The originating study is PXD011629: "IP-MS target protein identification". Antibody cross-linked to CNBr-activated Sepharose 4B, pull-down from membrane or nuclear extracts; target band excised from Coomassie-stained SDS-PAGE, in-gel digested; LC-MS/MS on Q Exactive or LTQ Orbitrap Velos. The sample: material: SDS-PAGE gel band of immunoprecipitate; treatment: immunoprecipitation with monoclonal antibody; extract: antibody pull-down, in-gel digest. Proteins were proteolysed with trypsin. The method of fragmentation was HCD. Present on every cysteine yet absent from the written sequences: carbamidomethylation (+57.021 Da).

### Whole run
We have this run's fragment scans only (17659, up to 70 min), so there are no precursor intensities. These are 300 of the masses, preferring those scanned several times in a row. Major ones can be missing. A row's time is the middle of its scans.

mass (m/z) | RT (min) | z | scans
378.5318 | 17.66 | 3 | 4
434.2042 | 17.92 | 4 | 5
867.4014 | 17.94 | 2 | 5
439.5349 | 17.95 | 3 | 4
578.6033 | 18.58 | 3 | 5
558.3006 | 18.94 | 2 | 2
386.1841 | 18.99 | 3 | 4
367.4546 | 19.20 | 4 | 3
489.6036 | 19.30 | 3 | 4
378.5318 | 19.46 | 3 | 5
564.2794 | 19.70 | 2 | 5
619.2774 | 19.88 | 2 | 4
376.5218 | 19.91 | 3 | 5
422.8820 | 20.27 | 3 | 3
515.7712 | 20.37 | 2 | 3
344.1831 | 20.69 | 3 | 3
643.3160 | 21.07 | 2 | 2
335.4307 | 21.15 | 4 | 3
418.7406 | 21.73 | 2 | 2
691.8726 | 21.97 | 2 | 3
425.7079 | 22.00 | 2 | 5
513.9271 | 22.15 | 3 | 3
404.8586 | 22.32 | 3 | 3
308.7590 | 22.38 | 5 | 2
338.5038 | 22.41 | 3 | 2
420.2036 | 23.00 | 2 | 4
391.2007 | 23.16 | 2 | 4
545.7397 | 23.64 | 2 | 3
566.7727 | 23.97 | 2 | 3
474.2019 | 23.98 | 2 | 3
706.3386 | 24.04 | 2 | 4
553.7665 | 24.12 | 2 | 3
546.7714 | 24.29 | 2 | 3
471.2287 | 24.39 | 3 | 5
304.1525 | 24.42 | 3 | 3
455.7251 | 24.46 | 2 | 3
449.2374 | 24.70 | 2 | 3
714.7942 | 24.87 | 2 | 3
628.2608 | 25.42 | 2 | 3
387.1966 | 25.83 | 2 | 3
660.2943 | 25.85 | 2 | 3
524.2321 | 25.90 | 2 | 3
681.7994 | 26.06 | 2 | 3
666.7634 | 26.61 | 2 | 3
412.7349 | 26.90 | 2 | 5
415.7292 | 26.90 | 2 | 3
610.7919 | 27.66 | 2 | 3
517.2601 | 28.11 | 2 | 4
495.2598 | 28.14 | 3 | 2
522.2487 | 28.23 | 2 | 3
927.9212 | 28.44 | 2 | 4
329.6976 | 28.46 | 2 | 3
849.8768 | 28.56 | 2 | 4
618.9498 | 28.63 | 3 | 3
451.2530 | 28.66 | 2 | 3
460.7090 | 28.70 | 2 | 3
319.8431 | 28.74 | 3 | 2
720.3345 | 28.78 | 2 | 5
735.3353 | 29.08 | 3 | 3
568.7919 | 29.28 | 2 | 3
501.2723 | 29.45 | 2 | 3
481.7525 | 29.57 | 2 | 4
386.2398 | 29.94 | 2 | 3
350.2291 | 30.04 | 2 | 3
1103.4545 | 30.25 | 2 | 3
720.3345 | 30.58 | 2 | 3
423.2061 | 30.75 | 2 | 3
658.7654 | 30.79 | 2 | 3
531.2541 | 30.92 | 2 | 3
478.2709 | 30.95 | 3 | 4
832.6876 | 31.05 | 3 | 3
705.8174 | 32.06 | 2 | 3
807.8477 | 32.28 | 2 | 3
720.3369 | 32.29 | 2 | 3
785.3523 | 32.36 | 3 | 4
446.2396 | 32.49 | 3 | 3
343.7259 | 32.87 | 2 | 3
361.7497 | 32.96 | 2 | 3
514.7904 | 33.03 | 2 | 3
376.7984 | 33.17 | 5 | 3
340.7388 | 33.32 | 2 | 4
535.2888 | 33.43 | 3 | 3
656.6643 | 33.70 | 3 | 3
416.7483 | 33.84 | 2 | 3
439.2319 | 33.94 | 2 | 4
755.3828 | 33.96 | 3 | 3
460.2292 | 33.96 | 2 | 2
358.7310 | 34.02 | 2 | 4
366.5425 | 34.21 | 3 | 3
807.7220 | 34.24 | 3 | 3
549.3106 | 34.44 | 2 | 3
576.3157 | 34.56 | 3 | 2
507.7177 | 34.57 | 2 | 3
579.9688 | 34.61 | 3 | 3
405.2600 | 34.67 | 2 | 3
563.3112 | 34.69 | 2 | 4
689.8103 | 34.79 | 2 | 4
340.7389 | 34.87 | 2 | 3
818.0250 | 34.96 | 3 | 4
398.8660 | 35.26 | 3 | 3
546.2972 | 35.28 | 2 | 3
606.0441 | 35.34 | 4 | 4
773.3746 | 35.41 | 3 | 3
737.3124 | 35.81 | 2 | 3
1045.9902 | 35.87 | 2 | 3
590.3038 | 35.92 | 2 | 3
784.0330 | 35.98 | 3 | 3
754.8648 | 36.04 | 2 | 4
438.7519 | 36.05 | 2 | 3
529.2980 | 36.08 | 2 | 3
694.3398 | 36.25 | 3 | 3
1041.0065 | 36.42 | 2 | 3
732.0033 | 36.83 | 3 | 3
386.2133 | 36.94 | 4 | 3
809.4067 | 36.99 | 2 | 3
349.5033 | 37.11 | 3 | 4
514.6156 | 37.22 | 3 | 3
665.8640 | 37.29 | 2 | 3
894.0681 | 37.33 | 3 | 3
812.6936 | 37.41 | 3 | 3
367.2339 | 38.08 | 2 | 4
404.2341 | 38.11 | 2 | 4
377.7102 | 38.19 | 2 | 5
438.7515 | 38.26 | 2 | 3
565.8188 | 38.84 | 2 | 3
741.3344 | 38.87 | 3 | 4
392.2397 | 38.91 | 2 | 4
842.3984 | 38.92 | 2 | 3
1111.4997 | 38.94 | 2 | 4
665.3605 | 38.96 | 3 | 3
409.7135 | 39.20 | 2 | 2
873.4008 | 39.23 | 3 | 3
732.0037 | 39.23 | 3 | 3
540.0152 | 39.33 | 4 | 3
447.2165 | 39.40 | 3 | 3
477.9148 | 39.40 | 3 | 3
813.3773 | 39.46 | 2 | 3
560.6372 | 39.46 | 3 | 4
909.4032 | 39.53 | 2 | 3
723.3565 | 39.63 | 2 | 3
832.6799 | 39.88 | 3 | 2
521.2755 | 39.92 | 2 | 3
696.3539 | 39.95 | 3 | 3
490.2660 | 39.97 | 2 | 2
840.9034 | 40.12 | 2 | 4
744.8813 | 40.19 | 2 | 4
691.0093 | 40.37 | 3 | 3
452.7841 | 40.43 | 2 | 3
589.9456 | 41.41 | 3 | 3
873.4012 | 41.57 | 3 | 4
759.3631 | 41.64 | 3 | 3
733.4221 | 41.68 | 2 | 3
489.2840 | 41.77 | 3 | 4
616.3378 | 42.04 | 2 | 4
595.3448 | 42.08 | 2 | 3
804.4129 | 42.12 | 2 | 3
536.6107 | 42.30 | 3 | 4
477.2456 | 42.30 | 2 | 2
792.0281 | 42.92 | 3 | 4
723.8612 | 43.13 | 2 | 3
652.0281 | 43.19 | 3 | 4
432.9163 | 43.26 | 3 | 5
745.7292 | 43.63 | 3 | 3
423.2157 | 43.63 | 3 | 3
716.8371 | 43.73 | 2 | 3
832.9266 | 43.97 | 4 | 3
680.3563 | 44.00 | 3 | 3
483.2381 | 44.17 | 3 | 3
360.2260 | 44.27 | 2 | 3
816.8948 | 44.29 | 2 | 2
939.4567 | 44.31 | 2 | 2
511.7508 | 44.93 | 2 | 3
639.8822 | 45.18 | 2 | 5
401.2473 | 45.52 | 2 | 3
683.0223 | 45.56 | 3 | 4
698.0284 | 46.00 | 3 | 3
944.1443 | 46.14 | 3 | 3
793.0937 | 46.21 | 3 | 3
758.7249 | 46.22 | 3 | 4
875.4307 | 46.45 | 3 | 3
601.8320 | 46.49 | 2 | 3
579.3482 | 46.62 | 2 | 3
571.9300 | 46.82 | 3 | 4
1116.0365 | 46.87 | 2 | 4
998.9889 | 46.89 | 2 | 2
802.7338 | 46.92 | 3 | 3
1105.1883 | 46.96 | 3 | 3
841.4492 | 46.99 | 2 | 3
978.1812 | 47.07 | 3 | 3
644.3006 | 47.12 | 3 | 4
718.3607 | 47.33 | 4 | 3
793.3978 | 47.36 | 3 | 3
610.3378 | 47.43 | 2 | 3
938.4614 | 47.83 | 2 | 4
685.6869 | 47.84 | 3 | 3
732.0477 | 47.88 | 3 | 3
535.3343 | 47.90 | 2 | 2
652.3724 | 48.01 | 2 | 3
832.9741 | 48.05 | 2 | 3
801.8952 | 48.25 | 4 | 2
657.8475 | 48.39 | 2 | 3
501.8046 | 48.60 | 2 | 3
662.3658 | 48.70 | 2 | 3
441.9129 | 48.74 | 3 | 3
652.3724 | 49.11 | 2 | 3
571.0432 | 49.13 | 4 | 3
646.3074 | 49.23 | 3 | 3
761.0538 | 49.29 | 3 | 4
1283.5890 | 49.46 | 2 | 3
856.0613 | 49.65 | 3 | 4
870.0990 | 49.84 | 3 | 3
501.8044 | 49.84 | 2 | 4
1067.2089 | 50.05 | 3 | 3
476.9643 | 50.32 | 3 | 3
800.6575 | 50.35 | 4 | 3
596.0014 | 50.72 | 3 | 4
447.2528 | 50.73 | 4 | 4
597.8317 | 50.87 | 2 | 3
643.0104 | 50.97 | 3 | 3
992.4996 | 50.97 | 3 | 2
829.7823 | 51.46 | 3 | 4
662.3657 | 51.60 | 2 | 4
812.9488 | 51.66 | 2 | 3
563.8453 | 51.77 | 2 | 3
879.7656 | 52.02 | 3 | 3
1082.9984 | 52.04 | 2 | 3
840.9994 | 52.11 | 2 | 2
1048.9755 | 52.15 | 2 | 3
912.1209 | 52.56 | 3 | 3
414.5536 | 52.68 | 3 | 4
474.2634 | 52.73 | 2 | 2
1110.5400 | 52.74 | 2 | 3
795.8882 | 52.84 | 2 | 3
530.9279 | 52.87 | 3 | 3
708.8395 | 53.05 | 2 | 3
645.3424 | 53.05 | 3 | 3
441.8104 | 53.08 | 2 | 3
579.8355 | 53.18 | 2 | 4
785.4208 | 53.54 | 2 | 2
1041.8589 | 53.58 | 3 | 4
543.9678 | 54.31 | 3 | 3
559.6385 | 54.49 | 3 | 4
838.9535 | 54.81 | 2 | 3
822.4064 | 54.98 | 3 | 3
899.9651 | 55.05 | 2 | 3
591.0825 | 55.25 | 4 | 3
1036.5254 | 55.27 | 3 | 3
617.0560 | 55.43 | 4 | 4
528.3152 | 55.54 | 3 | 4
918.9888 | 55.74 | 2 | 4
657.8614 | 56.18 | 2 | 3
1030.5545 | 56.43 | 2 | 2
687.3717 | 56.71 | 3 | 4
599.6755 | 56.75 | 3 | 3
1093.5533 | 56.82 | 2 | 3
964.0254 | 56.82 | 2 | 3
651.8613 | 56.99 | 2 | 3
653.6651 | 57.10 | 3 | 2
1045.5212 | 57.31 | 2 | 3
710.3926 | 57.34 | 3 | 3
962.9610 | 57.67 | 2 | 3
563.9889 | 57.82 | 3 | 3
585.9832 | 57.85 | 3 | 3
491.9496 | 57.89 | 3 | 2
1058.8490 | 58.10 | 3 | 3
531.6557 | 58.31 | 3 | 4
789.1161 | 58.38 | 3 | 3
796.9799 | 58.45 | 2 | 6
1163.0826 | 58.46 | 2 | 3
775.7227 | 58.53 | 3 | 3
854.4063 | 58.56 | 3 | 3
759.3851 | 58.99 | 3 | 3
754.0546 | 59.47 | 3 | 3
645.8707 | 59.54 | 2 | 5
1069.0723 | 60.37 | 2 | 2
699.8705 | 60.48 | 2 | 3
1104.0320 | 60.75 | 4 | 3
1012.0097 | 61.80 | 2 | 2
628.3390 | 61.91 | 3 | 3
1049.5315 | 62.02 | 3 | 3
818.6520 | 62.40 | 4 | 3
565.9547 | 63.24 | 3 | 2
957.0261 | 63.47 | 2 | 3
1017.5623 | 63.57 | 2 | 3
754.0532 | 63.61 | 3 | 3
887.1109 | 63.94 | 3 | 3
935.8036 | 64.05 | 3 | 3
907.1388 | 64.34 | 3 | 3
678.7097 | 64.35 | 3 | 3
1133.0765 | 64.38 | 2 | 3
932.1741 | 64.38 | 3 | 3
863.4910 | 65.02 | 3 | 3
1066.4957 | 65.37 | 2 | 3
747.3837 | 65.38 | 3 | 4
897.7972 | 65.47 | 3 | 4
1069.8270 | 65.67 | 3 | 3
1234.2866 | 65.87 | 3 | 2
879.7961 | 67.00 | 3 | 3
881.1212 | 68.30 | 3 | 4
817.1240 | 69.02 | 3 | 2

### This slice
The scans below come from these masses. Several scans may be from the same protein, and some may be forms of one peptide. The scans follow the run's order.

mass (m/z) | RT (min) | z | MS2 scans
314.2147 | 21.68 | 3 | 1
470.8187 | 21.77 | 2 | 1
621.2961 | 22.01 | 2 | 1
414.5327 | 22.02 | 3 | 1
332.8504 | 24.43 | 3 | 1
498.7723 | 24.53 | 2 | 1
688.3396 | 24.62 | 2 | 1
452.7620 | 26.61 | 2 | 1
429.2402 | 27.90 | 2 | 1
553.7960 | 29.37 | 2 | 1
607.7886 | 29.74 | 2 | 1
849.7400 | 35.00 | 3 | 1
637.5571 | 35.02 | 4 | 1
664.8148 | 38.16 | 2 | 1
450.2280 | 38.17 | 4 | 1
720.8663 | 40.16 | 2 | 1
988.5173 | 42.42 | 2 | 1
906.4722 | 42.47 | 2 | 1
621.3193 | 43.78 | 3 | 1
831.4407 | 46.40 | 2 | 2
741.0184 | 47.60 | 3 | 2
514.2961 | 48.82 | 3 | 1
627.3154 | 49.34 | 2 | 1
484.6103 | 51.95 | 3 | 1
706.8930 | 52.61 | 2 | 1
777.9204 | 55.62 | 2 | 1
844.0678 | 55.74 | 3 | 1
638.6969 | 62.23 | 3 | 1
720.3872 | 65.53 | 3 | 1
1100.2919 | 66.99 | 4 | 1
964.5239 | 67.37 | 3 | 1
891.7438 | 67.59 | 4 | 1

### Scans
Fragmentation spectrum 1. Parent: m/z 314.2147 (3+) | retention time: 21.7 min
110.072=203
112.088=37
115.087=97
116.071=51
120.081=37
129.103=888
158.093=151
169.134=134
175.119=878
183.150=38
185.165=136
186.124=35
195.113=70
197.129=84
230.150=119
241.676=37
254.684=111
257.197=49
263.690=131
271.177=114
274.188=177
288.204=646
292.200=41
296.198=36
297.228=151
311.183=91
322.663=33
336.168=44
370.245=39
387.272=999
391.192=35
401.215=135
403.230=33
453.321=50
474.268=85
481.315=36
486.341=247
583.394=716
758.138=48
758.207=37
Peaks accounted for:
- immonium R-NH3, 112.088
- y1-NH3, 158.093
- internal-PV-CO, 169.134
- y1, 175.119
- internal-PV, 197.129
- b2, 230.150
- internal-KK, 257.197
- y2-NH3, 271.177
- y2, 288.204
- y5²⁺, 292.200
- internal-PVV, 296.198
- y3-NH3, 370.245
- y3, 387.272
- internal-KKPV, 453.321
- y4, 486.341
- y5, 583.394
ID: TKKPVVIR
Posterior probability: 0.98
Source protein: Isoleucine--tRNA ligase, mitochondrial (IARS2, Q9NSE4, Homo sapiens)

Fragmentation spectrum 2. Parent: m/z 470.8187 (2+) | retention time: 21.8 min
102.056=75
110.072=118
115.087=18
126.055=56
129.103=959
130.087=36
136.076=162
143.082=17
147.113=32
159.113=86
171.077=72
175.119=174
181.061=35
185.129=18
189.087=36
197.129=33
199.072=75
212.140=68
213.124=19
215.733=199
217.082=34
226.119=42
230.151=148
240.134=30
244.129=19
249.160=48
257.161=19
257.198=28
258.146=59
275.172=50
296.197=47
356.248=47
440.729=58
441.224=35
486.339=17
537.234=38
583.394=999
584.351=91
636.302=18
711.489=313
Same neutral mass as scan 1, at another charge and at about the same time. The peaks in common include that scan's b2, y1, y4 and y5.
Peaks accounted for:
- y1, 175.119
- internal-PV, 197.129
- b2-H2O, 212.140
- b2-NH3, 213.124
- b2, 230.151
- internal-KK, 257.198
- internal-PVV, 296.197
- y6²⁺, 356.248
- y4, 486.339
- y5, 583.394
- y6, 711.489
ID: TKKPVVIR
Posterior probability: 0.98
Source protein: Isoleucine--tRNA ligase, mitochondrial (IARS2, Q9NSE4, Homo sapiens)

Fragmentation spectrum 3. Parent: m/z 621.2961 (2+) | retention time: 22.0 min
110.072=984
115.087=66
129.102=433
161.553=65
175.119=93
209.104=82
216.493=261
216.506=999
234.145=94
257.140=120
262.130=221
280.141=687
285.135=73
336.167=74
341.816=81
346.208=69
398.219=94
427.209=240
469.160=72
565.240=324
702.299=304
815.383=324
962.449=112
Peaks accounted for:
- immonium H, 110.072
- a2, 115.087
- y1-H2O, 129.102
- internal-AH, 209.104
- y2, 234.145
- internal-HF-CO, 257.140
- b3-H2O, 262.130
- b3, 280.141
- internal-HF, 285.135
- internal-HFL, 398.219
- b4, 427.209
- internal-HGCN, 469.160
- y5, 565.240
- y6, 702.299
- y7, 815.383
- y8, 962.449
ID: AAHFLHGCNSK
Posterior probability: 0.99
Source protein: Cell division cycle protein 23 homolog (CDC23, Q9UJX2, Homo sapiens)

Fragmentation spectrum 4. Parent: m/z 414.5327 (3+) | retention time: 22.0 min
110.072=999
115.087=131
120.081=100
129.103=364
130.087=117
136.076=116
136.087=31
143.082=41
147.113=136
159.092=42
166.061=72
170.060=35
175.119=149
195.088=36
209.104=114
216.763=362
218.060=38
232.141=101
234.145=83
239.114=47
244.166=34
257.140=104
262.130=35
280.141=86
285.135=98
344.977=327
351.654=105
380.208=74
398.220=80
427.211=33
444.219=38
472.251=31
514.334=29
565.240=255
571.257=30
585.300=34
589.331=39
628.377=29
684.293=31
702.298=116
Same neutral mass as scan 3, in a different charge state and at about the same time. Recurring here: scan 3's b3, b4, y2, y5 and y6.
Peaks accounted for:
- immonium H, 110.072
- a2, 115.087
- immonium F, 120.081
- y1-H2O, 129.103
- y1-NH3, 130.087
- b2, 143.082
- y1, 147.113
- internal-HG, 195.088
- internal-AH, 209.104
- internal-GC, 218.060
- y2, 234.145
- internal-HF-CO, 257.140
- b3-H2O, 262.130
- b3, 280.141
- internal-HF, 285.135
- y6²⁺, 351.654
- internal-HFL, 398.220
- b4, 427.211
- y5, 565.240
- y6-H2O, 684.293
- y6, 702.298
ID: AAHFLHGCNSK
Posterior probability: 0.99
Source protein: Cell division cycle protein 23 homolog (CDC23, Q9UJX2, Homo sapiens)

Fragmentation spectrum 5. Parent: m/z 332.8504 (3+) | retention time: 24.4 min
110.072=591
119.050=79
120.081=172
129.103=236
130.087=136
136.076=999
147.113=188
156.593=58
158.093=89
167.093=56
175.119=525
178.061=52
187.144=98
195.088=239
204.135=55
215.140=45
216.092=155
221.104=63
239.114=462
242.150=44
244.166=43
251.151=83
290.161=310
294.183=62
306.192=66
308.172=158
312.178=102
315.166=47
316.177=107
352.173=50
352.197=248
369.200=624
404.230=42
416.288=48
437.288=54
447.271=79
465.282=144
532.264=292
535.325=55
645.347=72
Peaks accounted for:
- immonium H, 110.072
- immonium Y, 136.076
- y2²⁺, 156.593
- y1-NH3, 158.093
- internal-GH-CO, 167.093
- y1, 175.119
- internal-TL-CO, 187.144
- internal-GH, 195.088
- internal-TL, 215.140
- b2-H2O, 221.104
- b2, 239.114
- y2, 312.178
- y3-NH3, 352.173
- b3, 352.197
- y3, 369.200
- a4, 437.288
- b4-H2O, 447.271
- b4, 465.282
- y4, 532.264
- y5, 645.347
ID: HTLLYGHR
Posterior probability: 0.99
Source protein: Galectin-8 (LGALS8, O00214, Homo sapiens)

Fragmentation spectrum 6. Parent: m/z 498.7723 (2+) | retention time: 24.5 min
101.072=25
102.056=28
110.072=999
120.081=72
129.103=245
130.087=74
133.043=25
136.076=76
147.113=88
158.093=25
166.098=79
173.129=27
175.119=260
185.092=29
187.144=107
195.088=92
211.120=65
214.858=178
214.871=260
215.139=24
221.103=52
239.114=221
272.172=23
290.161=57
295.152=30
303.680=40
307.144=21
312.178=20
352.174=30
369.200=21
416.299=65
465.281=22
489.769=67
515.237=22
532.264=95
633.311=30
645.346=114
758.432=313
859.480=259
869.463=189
Same neutral mass as scan 5, at another charge and at about the same time. Shared peaks include that scan's b2, b4, y1, y2, y3, y4 and y5.
Peaks accounted for:
- immonium H, 110.072
- immonium Y, 136.076
- y1-NH3, 158.093
- y1, 175.119
- internal-TL-CO, 187.144
- internal-GH, 195.088
- a2, 211.120
- internal-TL, 215.139
- b2-H2O, 221.103
- b2, 239.114
- y2-NH3, 295.152
- y2, 312.178
- y3-NH3, 352.174
- y3, 369.200
- b4, 465.281
- precursor-H2O²⁺, 489.769
- y4-NH3, 515.237
- y4, 532.264
- y5, 645.346
- y6, 758.432
- y7, 859.480
ID: HTLLYGHR
Posterior probability: 0.99
Source protein: Galectin-8 (LGALS8, O00214, Homo sapiens)

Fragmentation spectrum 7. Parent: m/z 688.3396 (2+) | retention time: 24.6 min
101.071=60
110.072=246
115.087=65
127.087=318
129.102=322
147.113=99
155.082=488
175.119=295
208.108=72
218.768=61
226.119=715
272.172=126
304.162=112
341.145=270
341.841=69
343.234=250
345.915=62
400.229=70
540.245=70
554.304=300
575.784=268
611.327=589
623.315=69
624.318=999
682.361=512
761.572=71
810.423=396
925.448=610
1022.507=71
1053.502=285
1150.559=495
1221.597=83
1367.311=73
Peaks accounted for:
- immonium Q, 101.071
- a2, 127.087
- b2, 155.082
- y1, 175.119
- b3-H2O, 208.108
- b3, 226.119
- y2, 272.172
- internal-PQD, 341.145
- y4, 400.229
- internal-PQDQA, 540.245
- y6, 554.304
- y12²⁺, 575.784
- y7, 611.327
- y8, 682.361
- y9, 810.423
- y10, 925.448
- y11, 1053.502
- y12, 1150.559
- y13, 1221.597
ID: GPAPQDQAGPGGAPR
Posterior probability: 0.99
Source protein: Putative lipid scramblase CLPTM1 (CLPTM1, O96005, Homo sapiens)

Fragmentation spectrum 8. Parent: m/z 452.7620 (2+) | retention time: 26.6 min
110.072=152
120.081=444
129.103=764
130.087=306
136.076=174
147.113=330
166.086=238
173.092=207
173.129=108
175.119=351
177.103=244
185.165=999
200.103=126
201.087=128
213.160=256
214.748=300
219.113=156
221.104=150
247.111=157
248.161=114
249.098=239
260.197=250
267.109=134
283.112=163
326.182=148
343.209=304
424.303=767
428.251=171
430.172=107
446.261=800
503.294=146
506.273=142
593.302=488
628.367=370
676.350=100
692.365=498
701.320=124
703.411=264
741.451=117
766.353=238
Peaks accounted for:
- y1-H2O, 129.103
- y1-NH3, 130.087
- y1, 147.113
- a2, 185.165
- b2, 213.160
- y2, 248.161
- y4-H2O, 428.251
- y4, 446.261
- y5, 593.302
- y6-CH4SO, 628.367
- y6, 692.365
- y7-CH4SO, 741.451
ID: VIVM[+15.9949]PTTK
Posterior probability: 0.99
Source protein: Isoleucine--tRNA ligase, mitochondrial (IARS2, Q9NSE4, Homo sapiens)

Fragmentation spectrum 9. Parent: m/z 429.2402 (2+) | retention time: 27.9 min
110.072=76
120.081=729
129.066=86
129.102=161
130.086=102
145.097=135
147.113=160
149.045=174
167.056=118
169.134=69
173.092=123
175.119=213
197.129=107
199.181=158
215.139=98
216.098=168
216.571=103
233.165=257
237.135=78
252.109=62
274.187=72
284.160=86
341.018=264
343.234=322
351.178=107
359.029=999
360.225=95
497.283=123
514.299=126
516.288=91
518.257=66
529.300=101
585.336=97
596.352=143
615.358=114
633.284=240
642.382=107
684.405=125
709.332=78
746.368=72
Peaks accounted for:
- y1-H2O, 129.102
- y1-NH3, 130.086
- y1, 147.113
- b2, 216.098
- y3, 343.234
- y5, 529.300
- y6, 642.382
ID: TNLADPVK
Posterior probability: 0.90
Source protein: Dehydrogenase/reductase SDR family member 9 (DHRS9, Q9BPW9, Homo sapiens)

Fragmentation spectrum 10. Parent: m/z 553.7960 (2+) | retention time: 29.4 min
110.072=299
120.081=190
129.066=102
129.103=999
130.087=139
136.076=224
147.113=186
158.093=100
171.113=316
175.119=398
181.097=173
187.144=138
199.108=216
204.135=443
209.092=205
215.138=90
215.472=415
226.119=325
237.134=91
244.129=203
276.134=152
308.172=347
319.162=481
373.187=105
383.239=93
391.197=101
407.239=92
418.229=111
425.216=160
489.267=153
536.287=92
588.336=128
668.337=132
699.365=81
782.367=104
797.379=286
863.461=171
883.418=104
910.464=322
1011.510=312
Peaks accounted for:
- immonium F, 120.081
- y1-H2O, 129.103
- y1-NH3, 130.087
- y1, 147.113
- y2, 204.135
- b2-H2O, 226.119
- b2, 244.129
- y3, 319.162
- b3-H2O, 373.187
- b3, 391.197
- y4, 418.229
- y5, 489.267
- y6, 588.336
- y7-NH3, 699.365
- y8, 863.461
ID: DKFQVAVN[+0.9840]GK
Posterior probability: 0.99
Source protein: Galectin-8 (LGALS8, O00214, Homo sapiens)

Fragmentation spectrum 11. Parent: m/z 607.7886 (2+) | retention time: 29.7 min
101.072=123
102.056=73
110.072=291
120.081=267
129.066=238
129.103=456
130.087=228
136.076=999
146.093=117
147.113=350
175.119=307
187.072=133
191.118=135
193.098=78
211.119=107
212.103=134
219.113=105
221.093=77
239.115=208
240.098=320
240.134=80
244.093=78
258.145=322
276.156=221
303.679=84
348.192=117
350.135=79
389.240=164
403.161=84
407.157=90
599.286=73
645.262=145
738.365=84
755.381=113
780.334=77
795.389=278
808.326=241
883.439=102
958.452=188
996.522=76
Peaks accounted for:
- a1, 101.072
- immonium E, 102.056
- y1-H2O, 129.103
- y1-NH3, 130.087
- immonium Y, 136.076
- y1, 147.113
- internal-GE, 187.072
- internal-YG-CO, 193.098
- internal-YG, 221.093
- b2-H2O, 239.115
- b2-NH3, 240.098
- internal-GEG, 244.093
- y2-H2O, 258.145
- y2, 276.156
- internal-YGE, 350.135
- y3, 389.240
- b3-NH3, 403.161
- internal-YGEG, 407.157
- b6-H2O, 645.262
- y6, 738.365
- y7, 795.389
- b7-H2O, 808.326
- y8, 958.452
ID: QQYGEGYIEK
Posterior probability: 0.99
Source protein: Dehydrogenase/reductase SDR family member 9 (DHRS9, Q9BPW9, Homo sapiens)

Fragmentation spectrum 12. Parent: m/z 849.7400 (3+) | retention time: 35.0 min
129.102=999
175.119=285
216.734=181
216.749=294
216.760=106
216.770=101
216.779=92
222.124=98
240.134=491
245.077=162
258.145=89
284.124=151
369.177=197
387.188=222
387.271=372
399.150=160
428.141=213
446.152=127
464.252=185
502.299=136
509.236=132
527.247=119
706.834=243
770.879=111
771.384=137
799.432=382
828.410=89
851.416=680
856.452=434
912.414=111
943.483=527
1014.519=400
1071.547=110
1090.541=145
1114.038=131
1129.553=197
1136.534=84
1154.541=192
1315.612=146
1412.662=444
Peaks accounted for:
- y1, 175.119
- b2-H2O, 240.134
- internal-ED, 245.077
- b2, 258.145
- internal-PGE, 284.124
- b3-H2O, 369.177
- b3, 387.188
- y3, 387.271
- internal-PGED, 399.150
- y4, 502.299
- b5-CH4SO, 527.247
- y14²⁺, 706.834
- y15²⁺, 770.879
- y15²⁺+i, 771.384
- y7, 799.432
- precursor-CH4SO³⁺, 828.410
- y8, 856.452
- y9, 943.483
- y10, 1014.519
- b10-CH4SO, 1071.547
- y11, 1129.553
- y22-H2O²⁺, 1136.534
- y13, 1315.612
- y14, 1412.662
ID: EKEGM[+15.9949]LM[+15.9949]GVKPGEDASGPAEDLVR
Posterior probability: 0.99
Source protein: Rab11 family-interacting protein 1 (RAB11FIP1, Q6WKZ4, Homo sapiens)

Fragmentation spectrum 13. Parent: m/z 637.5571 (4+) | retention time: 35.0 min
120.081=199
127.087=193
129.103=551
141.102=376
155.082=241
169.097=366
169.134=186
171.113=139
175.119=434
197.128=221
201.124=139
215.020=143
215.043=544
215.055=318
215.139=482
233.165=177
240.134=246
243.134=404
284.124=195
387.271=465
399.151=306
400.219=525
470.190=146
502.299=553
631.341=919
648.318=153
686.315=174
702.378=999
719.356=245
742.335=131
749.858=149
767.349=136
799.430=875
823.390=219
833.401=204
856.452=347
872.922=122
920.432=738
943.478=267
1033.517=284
The same neutral mass as scan 12, at another charge and at about the same time. Recurring here: scan 12's y1, y3, y4, y7, y8 and y9.
Peaks accounted for:
- internal-PG-CO, 127.087
- internal-PA-CO, 141.102
- internal-PG, 155.082
- internal-PA, 169.097
- y1, 175.119
- b2-H2O, 240.134
- internal-PGE, 284.124
- y3, 387.271
- internal-PGED, 399.151
- y7²⁺, 400.219
- internal-PGEDA, 470.190
- y4, 502.299
- y5, 631.341
- b6-H2O, 686.315
- y6, 702.378
- b14²⁺, 767.349
- y7, 799.430
- y8, 856.452
- y9, 943.478
ID: EKEGM[+15.9949]LM[+15.9949]GVKPGEDASGPAEDLVR
Posterior probability: 0.90
Source protein: Rab11 family-interacting protein 1 (RAB11FIP1, Q6WKZ4, Homo sapiens)

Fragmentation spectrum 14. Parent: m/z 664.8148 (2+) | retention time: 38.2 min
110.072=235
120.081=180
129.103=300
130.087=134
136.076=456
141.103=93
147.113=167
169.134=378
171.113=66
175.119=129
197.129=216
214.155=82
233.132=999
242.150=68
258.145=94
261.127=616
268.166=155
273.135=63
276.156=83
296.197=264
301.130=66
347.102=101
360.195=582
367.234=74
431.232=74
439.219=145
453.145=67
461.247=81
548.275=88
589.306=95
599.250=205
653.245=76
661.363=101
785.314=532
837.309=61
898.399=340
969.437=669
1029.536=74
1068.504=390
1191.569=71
Peaks accounted for:
- y1-H2O, 129.103
- y1-NH3, 130.087
- immonium Y, 136.076
- y1, 147.113
- internal-VA, 171.113
- b2-CH4SO, 197.129
- a2, 233.132
- internal-ALG, 242.150
- y2-H2O, 258.145
- b2, 261.127
- y2, 276.156
- b3-CH4SO, 296.197
- internal-GEC, 347.102
- b3, 360.195
- b4-CH4SO, 367.234
- b4, 431.232
- y3, 439.219
- internal-ECY, 453.145
- y4, 599.250
- y6, 785.314
- y7, 898.399
- y8, 969.437
- y9, 1068.504
ID: M[+15.9949]LVALGECYEK
Posterior probability: 0.99
Source protein: Cell division cycle protein 23 homolog (CDC23, Q9UJX2, Homo sapiens)

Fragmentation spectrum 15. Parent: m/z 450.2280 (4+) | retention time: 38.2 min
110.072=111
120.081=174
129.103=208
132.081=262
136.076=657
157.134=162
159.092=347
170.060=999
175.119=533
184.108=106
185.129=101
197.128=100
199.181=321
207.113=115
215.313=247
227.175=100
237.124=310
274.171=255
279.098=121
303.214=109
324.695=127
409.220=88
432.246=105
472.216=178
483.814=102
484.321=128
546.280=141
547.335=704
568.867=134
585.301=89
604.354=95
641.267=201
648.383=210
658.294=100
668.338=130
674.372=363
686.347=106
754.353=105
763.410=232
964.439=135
Peaks accounted for:
- immonium F, 120.081
- immonium Y, 136.076
- immonium W, 159.092
- y1, 175.119
- y4²⁺, 274.171
- internal-YD, 279.098
- y2, 303.214
- y5²⁺, 324.695
- internal-GREE, 472.216
- y4, 547.335
- b5-NH3, 641.267
- y5, 648.383
- b5, 658.294
- b6-NH3, 754.353
- y6, 763.410
ID: WGREEITYDTPFKR
Posterior probability: 0.90
Source protein: Galectin-8 (LGALS8, O00214, Homo sapiens)

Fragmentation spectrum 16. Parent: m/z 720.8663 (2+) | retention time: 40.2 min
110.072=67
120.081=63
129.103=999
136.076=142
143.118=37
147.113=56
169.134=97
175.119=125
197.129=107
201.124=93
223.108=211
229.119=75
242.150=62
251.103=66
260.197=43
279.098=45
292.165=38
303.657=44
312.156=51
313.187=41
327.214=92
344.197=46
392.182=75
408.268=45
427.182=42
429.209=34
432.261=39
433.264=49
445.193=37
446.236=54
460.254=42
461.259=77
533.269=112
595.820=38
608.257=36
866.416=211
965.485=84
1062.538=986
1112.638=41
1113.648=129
Peaks accounted for:
- immonium F, 120.081
- immonium Y, 136.076
- internal-PV-CO, 169.134
- y1, 175.119
- internal-PV, 197.129
- a2, 223.108
- b2, 251.103
- internal-YK, 292.165
- internal-PVF, 344.197
- y4-NH3, 429.209
- y4, 446.236
- y5, 533.269
- y10²⁺, 595.820
- y7, 866.416
- y8, 965.485
- y9, 1062.538
ID: SYKPVFWSPSSR
Posterior probability: 0.99
Source protein: Isoleucine--tRNA ligase, mitochondrial (IARS2, Q9NSE4, Homo sapiens)

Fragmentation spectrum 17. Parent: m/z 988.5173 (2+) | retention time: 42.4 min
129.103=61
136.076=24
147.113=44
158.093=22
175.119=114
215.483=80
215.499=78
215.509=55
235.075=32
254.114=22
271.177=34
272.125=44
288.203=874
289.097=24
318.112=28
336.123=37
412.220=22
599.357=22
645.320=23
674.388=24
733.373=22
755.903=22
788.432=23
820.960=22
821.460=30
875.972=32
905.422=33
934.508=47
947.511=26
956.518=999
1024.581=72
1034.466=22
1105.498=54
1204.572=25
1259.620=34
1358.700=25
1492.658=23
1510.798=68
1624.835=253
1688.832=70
Peaks accounted for:
- immonium Y, 136.076
- y1-NH3, 158.093
- y1, 175.119
- b2, 235.075
- y2-NH3, 271.177
- b3-CH4SO, 272.125
- y2, 288.203
- b3-H2O, 318.112
- b3, 336.123
- y14-NH3²⁺, 755.903
- y15²⁺, 820.960
- y15²⁺+i, 821.460
- precursor-CH4SO²⁺, 956.518
- y10, 1024.581
- y14-NH3, 1510.798
- b16-CH4SO, 1624.835
- b16, 1688.832
ID: SM[+15.9949]TLPSYRPAPLVSGDLR
Posterior probability: 0.90
Source protein: Rab11 family-interacting protein 1 (RAB11FIP1, Q6WKZ4, Homo sapiens)

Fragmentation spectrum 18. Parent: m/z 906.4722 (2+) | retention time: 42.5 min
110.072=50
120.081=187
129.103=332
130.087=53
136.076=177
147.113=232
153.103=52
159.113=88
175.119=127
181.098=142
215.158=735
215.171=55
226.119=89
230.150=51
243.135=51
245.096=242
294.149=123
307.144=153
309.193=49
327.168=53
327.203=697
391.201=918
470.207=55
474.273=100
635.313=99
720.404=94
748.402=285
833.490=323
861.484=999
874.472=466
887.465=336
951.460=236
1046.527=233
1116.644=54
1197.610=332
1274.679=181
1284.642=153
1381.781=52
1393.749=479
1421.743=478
Peaks accounted for:
- immonium F, 120.081
- y1-H2O, 129.103
- y1-NH3, 130.087
- immonium Y, 136.076
- y1, 147.113
- internal-PQ, 226.119
- y2-CH4SO, 230.150
- internal-PM[+15.9949], 245.096
- y2, 294.149
- internal-PQT, 327.168
- y3-CH4SO, 327.203
- y3, 391.201
- y4-CH4SO, 474.273
- b5, 635.313
- a6, 720.404
- b6, 748.402
- a7, 833.490
- b7, 861.484
- precursor-CH4SO²⁺, 874.472
- y8-CH4SO, 887.465
- y8, 951.460
- y9-H2O, 1046.527
- b11, 1274.679
- a12, 1393.749
- b12, 1421.743
ID: YRDTVLLPQTSFPM[+15.9949]K
Posterior probability: 0.99
Source protein: Isoleucine--tRNA ligase, mitochondrial (IARS2, Q9NSE4, Homo sapiens)

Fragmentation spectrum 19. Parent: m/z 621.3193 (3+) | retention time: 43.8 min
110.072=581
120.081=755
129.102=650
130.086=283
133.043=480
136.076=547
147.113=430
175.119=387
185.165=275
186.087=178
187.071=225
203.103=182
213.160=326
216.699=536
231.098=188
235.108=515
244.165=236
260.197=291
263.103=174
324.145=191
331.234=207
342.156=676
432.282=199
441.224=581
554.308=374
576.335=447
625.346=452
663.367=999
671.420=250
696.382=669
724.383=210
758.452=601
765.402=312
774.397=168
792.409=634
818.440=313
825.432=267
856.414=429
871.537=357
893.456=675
Peaks accounted for:
- immonium H, 110.072
- immonium F, 120.081
- y1-H2O, 129.102
- y1-NH3, 130.086
- immonium C(cam), 133.043
- y1, 147.113
- internal-VI-CO, 185.165
- internal-TE-CO, 203.103
- internal-VI, 213.160
- internal-TE, 231.098
- y2, 260.197
- b3-H2O, 324.145
- y3, 331.234
- b3, 342.156
- y4, 432.282
- b4, 441.224
- b5, 554.308
- y6, 576.335
- b6, 625.346
- y7, 663.367
- b7, 696.382
- y8-H2O, 774.397
- y8, 792.409
- b8, 856.414
- y9, 893.456
ID: GFHVIAACLTESGSTALK
Posterior probability: 0.99
Source protein: Dehydrogenase/reductase SDR family member 9 (DHRS9, Q9BPW9, Homo sapiens)

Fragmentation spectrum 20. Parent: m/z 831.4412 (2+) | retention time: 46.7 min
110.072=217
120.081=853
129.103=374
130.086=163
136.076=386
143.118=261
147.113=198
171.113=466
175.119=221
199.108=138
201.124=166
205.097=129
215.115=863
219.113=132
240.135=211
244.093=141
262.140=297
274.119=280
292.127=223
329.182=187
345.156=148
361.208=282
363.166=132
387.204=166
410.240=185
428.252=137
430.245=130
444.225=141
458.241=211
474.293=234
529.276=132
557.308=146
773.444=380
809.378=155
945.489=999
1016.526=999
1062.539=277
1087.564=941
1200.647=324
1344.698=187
Peaks accounted for:
- y1, 175.119
- y4-H2O, 444.225
- b9, 945.489
- y10, 1087.564
- b11, 1200.647
ID: RISAM[+15.9949]AVAERVSAER
Posterior probability: 0.90
Source protein: RNA helicase (At1g48650_0, A0A317YBU9, Zea mays)

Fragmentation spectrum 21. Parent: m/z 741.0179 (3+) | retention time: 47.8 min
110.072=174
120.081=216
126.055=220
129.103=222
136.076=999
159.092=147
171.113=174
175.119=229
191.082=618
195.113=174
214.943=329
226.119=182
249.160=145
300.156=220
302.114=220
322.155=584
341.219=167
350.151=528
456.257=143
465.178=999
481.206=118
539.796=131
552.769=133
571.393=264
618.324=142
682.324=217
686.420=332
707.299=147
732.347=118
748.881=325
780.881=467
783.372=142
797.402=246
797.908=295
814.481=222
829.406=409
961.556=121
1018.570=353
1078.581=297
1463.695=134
Peaks accounted for:
- immonium H, 110.072
- immonium F, 120.081
- y1-H2O, 129.103
- immonium Y, 136.076
- immonium W, 159.092
- internal-PP, 195.113
- internal-WD, 302.114
- a2, 322.155
- b2, 350.151
- b3, 465.178
- y5-CH4SO, 618.324
- y5, 682.324
- y12²⁺, 732.347
- y13-CH4SO²⁺, 748.881
- y13²⁺, 780.881
- y6, 783.372
- y14²⁺, 829.406
- y12, 1463.695
ID: YWDVPPPGFEHITPM[+15.9949]QYK
Posterior probability: 0.90
Source protein: Splicing factor U2AF 65 kDa subunit (U2AF2, P26368, Homo sapiens)

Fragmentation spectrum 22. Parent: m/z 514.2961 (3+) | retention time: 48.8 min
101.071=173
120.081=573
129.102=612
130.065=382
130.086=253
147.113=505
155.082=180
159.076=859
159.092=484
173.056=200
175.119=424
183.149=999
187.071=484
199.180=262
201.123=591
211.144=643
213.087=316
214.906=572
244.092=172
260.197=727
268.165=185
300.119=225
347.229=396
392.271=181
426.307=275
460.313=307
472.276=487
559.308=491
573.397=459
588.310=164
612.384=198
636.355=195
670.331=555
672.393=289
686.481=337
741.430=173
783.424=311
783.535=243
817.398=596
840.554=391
Peaks accounted for:
- immonium Q, 101.071
- y1-H2O, 129.102
- y1-NH3, 130.086
- y1, 147.113
- immonium W, 159.092
- y2, 260.197
- internal-SPD, 300.119
- b4, 426.307
- y4, 472.276
- y5, 559.308
- b5, 612.384
- y6, 672.393
- b6, 741.430
- y7-NH3, 783.424
ID: KLAIWEQLSPDIK
Posterior probability: 0.99
Source protein: Dehydrogenase/reductase SDR family member 9 (DHRS9, Q9BPW9, Homo sapiens)

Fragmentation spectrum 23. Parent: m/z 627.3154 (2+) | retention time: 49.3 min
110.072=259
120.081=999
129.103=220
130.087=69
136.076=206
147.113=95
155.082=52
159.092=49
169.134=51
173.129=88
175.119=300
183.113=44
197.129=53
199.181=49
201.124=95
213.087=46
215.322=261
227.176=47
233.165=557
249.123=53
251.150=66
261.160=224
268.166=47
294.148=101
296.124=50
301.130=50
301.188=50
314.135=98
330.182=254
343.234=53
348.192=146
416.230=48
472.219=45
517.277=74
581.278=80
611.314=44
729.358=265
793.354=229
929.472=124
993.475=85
Peaks accounted for:
- immonium F, 120.081
- y1-H2O, 129.103
- y1-NH3, 130.087
- y1, 147.113
- immonium W, 159.092
- internal-LS-CO, 173.129
- internal-LS-H2O, 183.113
- internal-LS, 201.124
- internal-PD, 213.087
- a2, 233.165
- b2, 261.160
- y2, 294.148
- internal-PDT-H2O, 296.124
- internal-PDT, 314.135
- b3-H2O, 330.182
- b3, 348.192
- y3-CH4SO, 416.230
- y4-CH4SO, 517.277
- y4, 581.278
- y6-CH4SO, 729.358
- y6, 793.354
- y8-CH4SO, 929.472
- y8, 993.475
ID: FLSLPDTWM[+15.9949]K
Posterior probability: 0.99
Source protein: Cell division cycle protein 23 homolog (CDC23, Q9UJX2, Homo sapiens)

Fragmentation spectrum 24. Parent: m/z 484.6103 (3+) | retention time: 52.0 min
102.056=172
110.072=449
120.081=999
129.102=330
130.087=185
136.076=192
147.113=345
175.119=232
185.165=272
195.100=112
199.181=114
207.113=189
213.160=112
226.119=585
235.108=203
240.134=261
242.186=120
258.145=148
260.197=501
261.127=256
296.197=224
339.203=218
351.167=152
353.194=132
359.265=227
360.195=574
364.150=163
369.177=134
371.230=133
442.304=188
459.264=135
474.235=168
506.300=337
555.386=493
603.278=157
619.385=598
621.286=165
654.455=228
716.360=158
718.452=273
Peaks accounted for:
- a1, 102.056
- immonium F, 120.081
- y1-H2O, 129.102
- y1-NH3, 130.087
- y1, 147.113
- internal-IV-CO, 185.165
- internal-SF-CO, 207.113
- internal-IV, 213.160
- internal-SF, 235.108
- b2-H2O, 240.134
- y2-H2O, 242.186
- b2, 258.145
- y2, 260.197
- internal-IM[+15.9949], 261.127
- y3, 359.265
- internal-VIM[+15.9949], 360.195
- internal-SFE, 364.150
- y4-CH4SO, 442.304
- internal-VIM[+15.9949]V, 459.264
- b4-H2O, 474.235
- y4, 506.300
- y5-CH4SO, 555.386
- b5-H2O, 603.278
- y5, 619.385
- b5, 621.286
- y6-CH4SO, 654.455
- b6-H2O, 716.360
- y6, 718.452
ID: EKSFEIVIM[+15.9949]VLK
Posterior probability: 0.99
Source protein: Galectin-8 (LGALS8, O00214, Homo sapiens)

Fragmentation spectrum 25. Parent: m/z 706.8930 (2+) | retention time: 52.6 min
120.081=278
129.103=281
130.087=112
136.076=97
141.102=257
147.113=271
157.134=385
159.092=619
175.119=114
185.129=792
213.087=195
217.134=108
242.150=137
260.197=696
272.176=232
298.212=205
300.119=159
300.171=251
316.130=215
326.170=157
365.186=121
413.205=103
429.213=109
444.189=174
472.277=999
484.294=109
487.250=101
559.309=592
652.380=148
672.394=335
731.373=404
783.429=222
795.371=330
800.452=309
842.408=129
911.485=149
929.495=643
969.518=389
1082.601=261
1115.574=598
Compared with scan 22, the neutral mass is about 128.10 Da lighter. The peaks in common include scan 22's y1, y2, y4, y5 and y6. Shifted by that mass: scan 22's b4 to 298.212 (b3 here), b5 to 484.294 (b4 here).
Peaks accounted for:
- y1-H2O, 129.103
- y1-NH3, 130.087
- y1, 147.113
- a2, 157.134
- immonium W, 159.092
- b2, 185.129
- internal-PD, 213.087
- internal-QL, 242.150
- y2, 260.197
- internal-IW-CO, 272.176
- b3, 298.212
- internal-SPD, 300.119
- internal-IW, 300.171
- internal-WE, 316.130
- internal-PDI, 326.170
- internal-LSPD, 413.205
- internal-IWE, 429.213
- internal-WEQ, 444.189
- y4, 472.277
- b4, 484.294
- y5, 559.309
- y6, 672.394
- y7-NH3, 783.429
- y7, 800.452
- y8-H2O, 911.485
- y8, 929.495
- y9, 1115.574
ID: LAIWEQLSPDIK
Posterior probability: 0.99
Source protein: Dehydrogenase/reductase SDR family member 9 (DHRS9, Q9BPW9, Homo sapiens)

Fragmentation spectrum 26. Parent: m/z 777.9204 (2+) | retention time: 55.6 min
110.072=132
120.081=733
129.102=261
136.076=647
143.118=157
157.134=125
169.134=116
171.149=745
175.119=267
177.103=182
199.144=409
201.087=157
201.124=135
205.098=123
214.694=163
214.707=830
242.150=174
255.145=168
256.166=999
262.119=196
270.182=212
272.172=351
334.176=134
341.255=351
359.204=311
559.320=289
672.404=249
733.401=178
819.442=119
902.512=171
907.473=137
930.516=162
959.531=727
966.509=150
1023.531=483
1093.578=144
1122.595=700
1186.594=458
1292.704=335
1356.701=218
Peaks accounted for:
- immonium F, 120.081
- immonium Y, 136.076
- a2, 171.149
- y1, 175.119
- internal-GF-CO, 177.103
- b2, 199.144
- internal-LS, 201.124
- internal-GF, 205.098
- y2-NH3, 255.145
- b3, 256.166
- internal-VGL, 270.182
- y2, 272.172
- internal-GLY, 334.176
- y3, 359.204
- y5, 559.320
- y6, 672.404
- y7, 819.442
- y8-CH4SO, 902.512
- y9-CH4SO, 959.531
- y8, 966.509
- y9, 1023.531
- y10-CH4SO, 1122.595
- y10, 1186.594
- y12-CH4SO, 1292.704
- y12, 1356.701
ID: VVGLYGFM[+15.9949]LSISPR
Posterior probability: 0.99
Source protein: Antigen peptide transporter 2 (TAP2, Q03519, Homo sapiens)

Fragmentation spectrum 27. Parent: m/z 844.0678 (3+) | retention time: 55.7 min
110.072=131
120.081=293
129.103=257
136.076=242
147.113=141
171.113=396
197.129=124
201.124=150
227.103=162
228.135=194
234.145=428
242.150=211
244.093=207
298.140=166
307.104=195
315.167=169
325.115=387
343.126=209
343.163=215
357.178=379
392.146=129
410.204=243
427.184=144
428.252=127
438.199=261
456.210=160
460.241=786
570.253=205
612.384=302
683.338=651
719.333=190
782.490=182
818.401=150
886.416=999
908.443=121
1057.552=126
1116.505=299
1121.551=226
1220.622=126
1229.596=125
Peaks accounted for:
- immonium F, 120.081
- y1-H2O, 129.103
- y1, 147.113
- internal-SL, 201.124
- internal-EP, 227.103
- internal-LN, 228.135
- y2, 234.145
- internal-PEA, 298.140
- internal-SLN, 315.167
- b4-H2O, 325.115
- b4, 343.126
- internal-DVQ, 343.163
- internal-FED, 392.146
- internal-EPEA, 427.184
- internal-SLNL, 428.252
- b5-H2O, 438.199
- b5, 456.210
- y4, 460.241
- b6, 570.253
- b7, 683.338
- y8, 886.416
- y10, 1116.505
- y11, 1229.596
ID: [-17.0265]-QGSSLNLFEDVQITEPEAEPESK
Posterior probability: 0.90
Source protein: Rab11 family-interacting protein 1 (RAB11FIP1, Q6WKZ4, Homo sapiens)
Another precursor seems to contribute: LGADVTAVEFLGHVGGVGIDM[+15.9949]EISK, charge 3, m/z 844.10; its peaks: b2 171.113, b3 242.150, b4 357.178, y8 908.443, y11 1121.551, y12 1220.622

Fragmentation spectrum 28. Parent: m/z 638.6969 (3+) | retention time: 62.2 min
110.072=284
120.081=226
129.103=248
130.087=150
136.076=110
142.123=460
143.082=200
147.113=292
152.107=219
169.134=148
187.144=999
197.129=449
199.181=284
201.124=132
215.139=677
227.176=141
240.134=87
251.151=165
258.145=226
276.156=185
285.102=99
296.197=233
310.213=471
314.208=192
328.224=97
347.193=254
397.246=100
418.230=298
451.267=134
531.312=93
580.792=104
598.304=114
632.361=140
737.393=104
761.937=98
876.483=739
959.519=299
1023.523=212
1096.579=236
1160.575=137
Peaks accounted for:
- immonium H, 110.072
- immonium F, 120.081
- y1-H2O, 129.103
- y1-NH3, 130.087
- internal-AA, 143.082
- y1, 147.113
- a2, 187.144
- b2-H2O, 197.129
- internal-LL-CO, 199.181
- internal-LS, 201.124
- b2, 215.139
- internal-LL, 227.176
- internal-LH, 251.151
- y2-H2O, 258.145
- y2, 276.156
- internal-HM[+15.9949], 285.102
- internal-LLS-H2O, 296.197
- b3-H2O, 310.213
- internal-LLS, 314.208
- b3, 328.224
- y3, 347.193
- y4, 418.230
- internal-SLLH, 451.267
- y5, 531.312
- y10²⁺, 580.792
- y6, 632.361
- y13²⁺, 737.393
- y8, 876.483
- y9-CH4SO, 959.519
- y9, 1023.523
- y10-CH4SO, 1096.579
- y10, 1160.575
ID: LTLLSLLHM[+15.9949]PFTIAAEK
Posterior probability: 0.99
Source protein: Antigen peptide transporter 2 (TAP2, Q03519, Homo sapiens)

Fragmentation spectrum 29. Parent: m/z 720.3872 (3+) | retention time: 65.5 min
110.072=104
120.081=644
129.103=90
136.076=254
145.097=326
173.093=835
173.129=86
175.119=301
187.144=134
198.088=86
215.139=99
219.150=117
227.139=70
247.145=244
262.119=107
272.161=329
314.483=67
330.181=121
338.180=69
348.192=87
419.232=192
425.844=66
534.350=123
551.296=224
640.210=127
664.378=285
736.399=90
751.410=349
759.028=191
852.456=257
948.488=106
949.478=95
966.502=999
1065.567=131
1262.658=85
Peaks accounted for:
- immonium F, 120.081
- immonium Y, 136.076
- a2, 145.097
- b2, 173.093
- y1, 175.119
- internal-TI-CO, 187.144
- internal-TI, 215.139
- internal-VF-CO, 219.150
- internal-VF, 247.145
- internal-FN, 262.119
- b3, 272.161
- internal-FVT-H2O, 330.181
- y2, 338.180
- internal-FVT, 348.192
- b4, 419.232
- y4, 551.296
- y5, 664.378
- y6, 751.410
- y7, 852.456
- y8-H2O, 948.488
- y8-NH3, 949.478
- y8, 966.502
- y9, 1065.567
- y11-H2O, 1262.658
ID: TAVFVTIFNTVNTSLNVYR
Posterior probability: 0.99
Source protein: Complex I assembly factor TIMMDC1, mitochondrial (TIMMDC1, Q9NPL8, Homo sapiens)

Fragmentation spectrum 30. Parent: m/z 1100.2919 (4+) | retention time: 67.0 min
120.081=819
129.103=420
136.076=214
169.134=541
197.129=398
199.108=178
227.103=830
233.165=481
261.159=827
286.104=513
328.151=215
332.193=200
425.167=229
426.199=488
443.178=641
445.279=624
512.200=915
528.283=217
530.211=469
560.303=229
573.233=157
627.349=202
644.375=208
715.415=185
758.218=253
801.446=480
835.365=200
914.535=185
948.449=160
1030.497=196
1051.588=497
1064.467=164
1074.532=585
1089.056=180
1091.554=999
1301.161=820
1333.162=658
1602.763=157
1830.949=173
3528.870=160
Peaks accounted for:
- immonium F, 120.081
- y1-H2O, 129.103
- immonium Y, 136.076
- internal-PV-CO, 169.134
- internal-PV, 197.129
- internal-PE-CO, 199.108
- internal-PE, 227.103
- a2, 233.165
- b2, 261.159
- internal-PET, 328.151
- y3, 332.193
- internal-PVND, 426.199
- internal-PETD, 443.178
- y4, 445.279
- b5-NH3, 528.283
- internal-PETDS, 530.211
- y5, 560.303
- internal-PVNDM[+15.9949], 573.233
- b6-NH3, 627.349
- b6, 644.375
- b7, 715.415
- y7, 801.446
- y8, 914.535
- y9, 1051.588
- b10-NH3, 1074.532
- b10, 1091.554
- y22-CH4SO²⁺, 1301.161
- y22²⁺, 1333.162
- b15-H2O, 1602.763
- y15, 1830.949
ID: FLLGNVADFNPETDSIPVNDM[+15.9949]YVIDQYM[+15.9949]LHLLQDLANK
Posterior probability: 0.90
Source protein: Isoleucine--tRNA ligase, mitochondrial (IARS2, Q9NSE4, Homo sapiens)

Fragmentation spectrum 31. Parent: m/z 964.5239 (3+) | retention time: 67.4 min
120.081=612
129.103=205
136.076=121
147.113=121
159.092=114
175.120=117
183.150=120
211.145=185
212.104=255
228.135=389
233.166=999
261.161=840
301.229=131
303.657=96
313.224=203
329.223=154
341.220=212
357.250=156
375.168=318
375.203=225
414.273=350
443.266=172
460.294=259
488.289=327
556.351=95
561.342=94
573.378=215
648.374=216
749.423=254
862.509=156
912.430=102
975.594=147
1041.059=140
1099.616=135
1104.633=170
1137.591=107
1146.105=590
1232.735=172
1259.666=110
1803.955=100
Peaks accounted for:
- immonium F, 120.081
- y1-H2O, 129.103
- immonium Y, 136.076
- y1, 147.113
- internal-LP-CO, 183.150
- internal-LP, 211.145
- internal-PN, 212.104
- internal-LN, 228.135
- a2, 233.166
- b2, 261.161
- internal-IGGL, 341.220
- y3, 357.250
- internal-PNY, 375.168
- internal-FIGG, 375.203
- y4, 414.273
- a5, 460.294
- b5, 488.289
- y5, 561.342
- y6, 648.374
- y7, 749.423
- y8, 862.509
- y9, 975.594
- y10, 1104.633
- y20-NH3²⁺, 1137.591
- y20²⁺, 1146.105
- y11, 1232.735
- y23²⁺, 1259.666
- y16, 1803.955
ID: LFIGGLPNYLNDDQVKELLTSFGPLK
Posterior probability: 0.99
Source protein: Splicing factor U2AF 65 kDa subunit (U2AF2, P26368, Homo sapiens)

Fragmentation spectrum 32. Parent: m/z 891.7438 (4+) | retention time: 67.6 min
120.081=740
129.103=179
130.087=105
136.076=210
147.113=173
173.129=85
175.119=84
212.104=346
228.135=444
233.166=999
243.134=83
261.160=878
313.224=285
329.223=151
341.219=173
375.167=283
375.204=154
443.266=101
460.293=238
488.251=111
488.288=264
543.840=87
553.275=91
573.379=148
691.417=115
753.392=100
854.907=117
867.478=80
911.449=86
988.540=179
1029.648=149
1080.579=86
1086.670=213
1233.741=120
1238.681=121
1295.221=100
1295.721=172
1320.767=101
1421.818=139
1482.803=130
Relative to scan 31, this peptide measures about 672.40 Da heavier. Recurring here: scan 31's b2, b5 and y1. Moved by the same mass: that scan's y3 to 1029.648 (y9 here), y4 to 1086.670 (y10 here), y5 to 1233.741 (y11 here), y6 to 1320.767 (y12 here), y7 to 1421.818 (y13 here).
Peaks accounted for:
- immonium F, 120.081
- y1-H2O, 129.103
- y1-NH3, 130.087
- immonium Y, 136.076
- y1, 147.113
- internal-PN, 212.104
- internal-LN, 228.135
- a2, 233.166
- internal-EL, 243.134
- b2, 261.160
- internal-LKA, 313.224
- internal-IGGL, 341.219
- internal-PNY, 375.167
- internal-FNL, 375.204
- a5, 460.293
- internal-LPNY, 488.251
- b5, 488.288
- y10²⁺, 543.840
- y6, 691.417
- y26³⁺, 988.540
- y9, 1029.648
- y10, 1086.670
- y11, 1233.741
- y22²⁺, 1238.681
- y23²⁺, 1295.221
- y23²⁺+i, 1295.721
- y12, 1320.767
- y13, 1421.818
ID: LFIGGLPNYLNDDQVKELLTSFGPLKAFNLVK
Posterior probability: 0.90
Source protein: Splicing factor U2AF 65 kDa subunit (U2AF2, P26368, Homo sapiens)

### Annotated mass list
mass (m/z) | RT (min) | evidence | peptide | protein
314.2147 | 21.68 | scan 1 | TKKPVVIR | IARS2
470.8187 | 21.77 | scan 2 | TKKPVVIR | IARS2
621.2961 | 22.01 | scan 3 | AAHFLHGCNSK | CDC23
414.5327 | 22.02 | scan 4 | AAHFLHGCNSK | CDC23
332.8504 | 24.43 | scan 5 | HTLLYGHR | LGALS8
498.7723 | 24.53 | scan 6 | HTLLYGHR | LGALS8
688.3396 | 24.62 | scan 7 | GPAPQDQAGPGGAPR | CLPTM1
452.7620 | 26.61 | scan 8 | VIVM[+15.9949]PTTK | IARS2
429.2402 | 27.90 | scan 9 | TNLADPVK | DHRS9
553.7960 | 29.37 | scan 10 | DKFQVAVN[+0.9840]GK | LGALS8
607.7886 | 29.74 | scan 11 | QQYGEGYIEK | DHRS9
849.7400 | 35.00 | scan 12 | EKEGM[+15.9949]LM[+15.9949]GVKPGEDASGPAEDLVR | RAB11FIP1
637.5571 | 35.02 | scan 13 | EKEGM[+15.9949]LM[+15.9949]GVKPGEDASGPAEDLVR | RAB11FIP1
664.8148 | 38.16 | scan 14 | M[+15.9949]LVALGECYEK | CDC23
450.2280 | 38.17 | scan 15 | WGREEITYDTPFKR | LGALS8
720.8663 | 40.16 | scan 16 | SYKPVFWSPSSR | IARS2
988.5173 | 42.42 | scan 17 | SM[+15.9949]TLPSYRPAPLVSGDLR | RAB11FIP1
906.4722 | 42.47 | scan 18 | YRDTVLLPQTSFPM[+15.9949]K | IARS2
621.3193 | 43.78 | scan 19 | GFHVIAACLTESGSTALK | DHRS9
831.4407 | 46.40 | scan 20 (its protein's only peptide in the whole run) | RISAM[+15.9949]AVAERVSAER | RNA helicase (A0A317YBU9) (rests on one peptide)
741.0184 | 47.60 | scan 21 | YWDVPPPGFEHITPM[+15.9949]QYK | U2AF2
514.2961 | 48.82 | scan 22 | KLAIWEQLSPDIK | DHRS9
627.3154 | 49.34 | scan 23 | FLSLPDTWM[+15.9949]K | CDC23
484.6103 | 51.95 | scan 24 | EKSFEIVIM[+15.9949]VLK | LGALS8
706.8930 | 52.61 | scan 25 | LAIWEQLSPDIK | DHRS9
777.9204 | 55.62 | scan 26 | VVGLYGFM[+15.9949]LSISPR | TAP2
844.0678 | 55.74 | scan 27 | [-17.0265]-QGSSLNLFEDVQITEPEAEPESK | RAB11FIP1
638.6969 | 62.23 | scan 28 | LTLLSLLHM[+15.9949]PFTIAAEK | TAP2
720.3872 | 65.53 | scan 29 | TAVFVTIFNTVNTSLNVYR | TIMMDC1
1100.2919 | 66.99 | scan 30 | FLLGNVADFNPETDSIPVNDM[+15.9949]YVIDQYM[+15.9949]LHLLQDLANK | IARS2
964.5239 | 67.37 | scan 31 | LFIGGLPNYLNDDQVKELLTSFGPLK | U2AF2
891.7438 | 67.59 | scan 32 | LFIGGLPNYLNDDQVKELLTSFGPLKAFNLVK | U2AF2

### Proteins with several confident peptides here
- Scans 1, 2, 8, 16, 18 and 30: 5 peptides of Isoleucine--tRNA ligase, mitochondrial (IARS2, Q9NSE4, Homo sapiens). These scans cover residues 60-74, 239-250, 469-476, 732-769 and 977-984 of its 1012 residues.
- Scans 3, 4, 14 and 23: 3 peptides of Cell division cycle protein 23 homolog (CDC23, Q9UJX2, Homo sapiens). These scans cover residues 102-112, 221-230 and 435-445 of its 597 residues.
- Scans 5, 6, 10, 15 and 24: 4 peptides of Galectin-8 (LGALS8, O00214, Homo sapiens). These scans cover residues 86-129 of its 317 residues.
- Scans 9, 11, 19, 22 and 25: 5 peptides of Dehydrogenase/reductase SDR family member 9 (DHRS9, Q9BPW9, Homo sapiens). These scans cover residues 53-70, 211-218 and 223-245 of its 319 residues.
- Scans 12, 13, 17 and 27: 3 peptides of Rab11 family-interacting protein 1 (RAB11FIP1, Q6WKZ4, Homo sapiens). These scans cover residues 392-409, 462-485 and 498-520 of its 1283 residues.
- Scans 21, 31 and 32: 3 peptides of Splicing factor U2AF 65 kDa subunit (U2AF2, P26368, Homo sapiens). These scans cover residues 91-108 and 261-292 of its 475 residues.
- Scans 26 and 28: 2 peptides of Antigen peptide transporter 2 (TAP2, Q03519, Homo sapiens). These scans cover residues 278-308 of its 686 residues.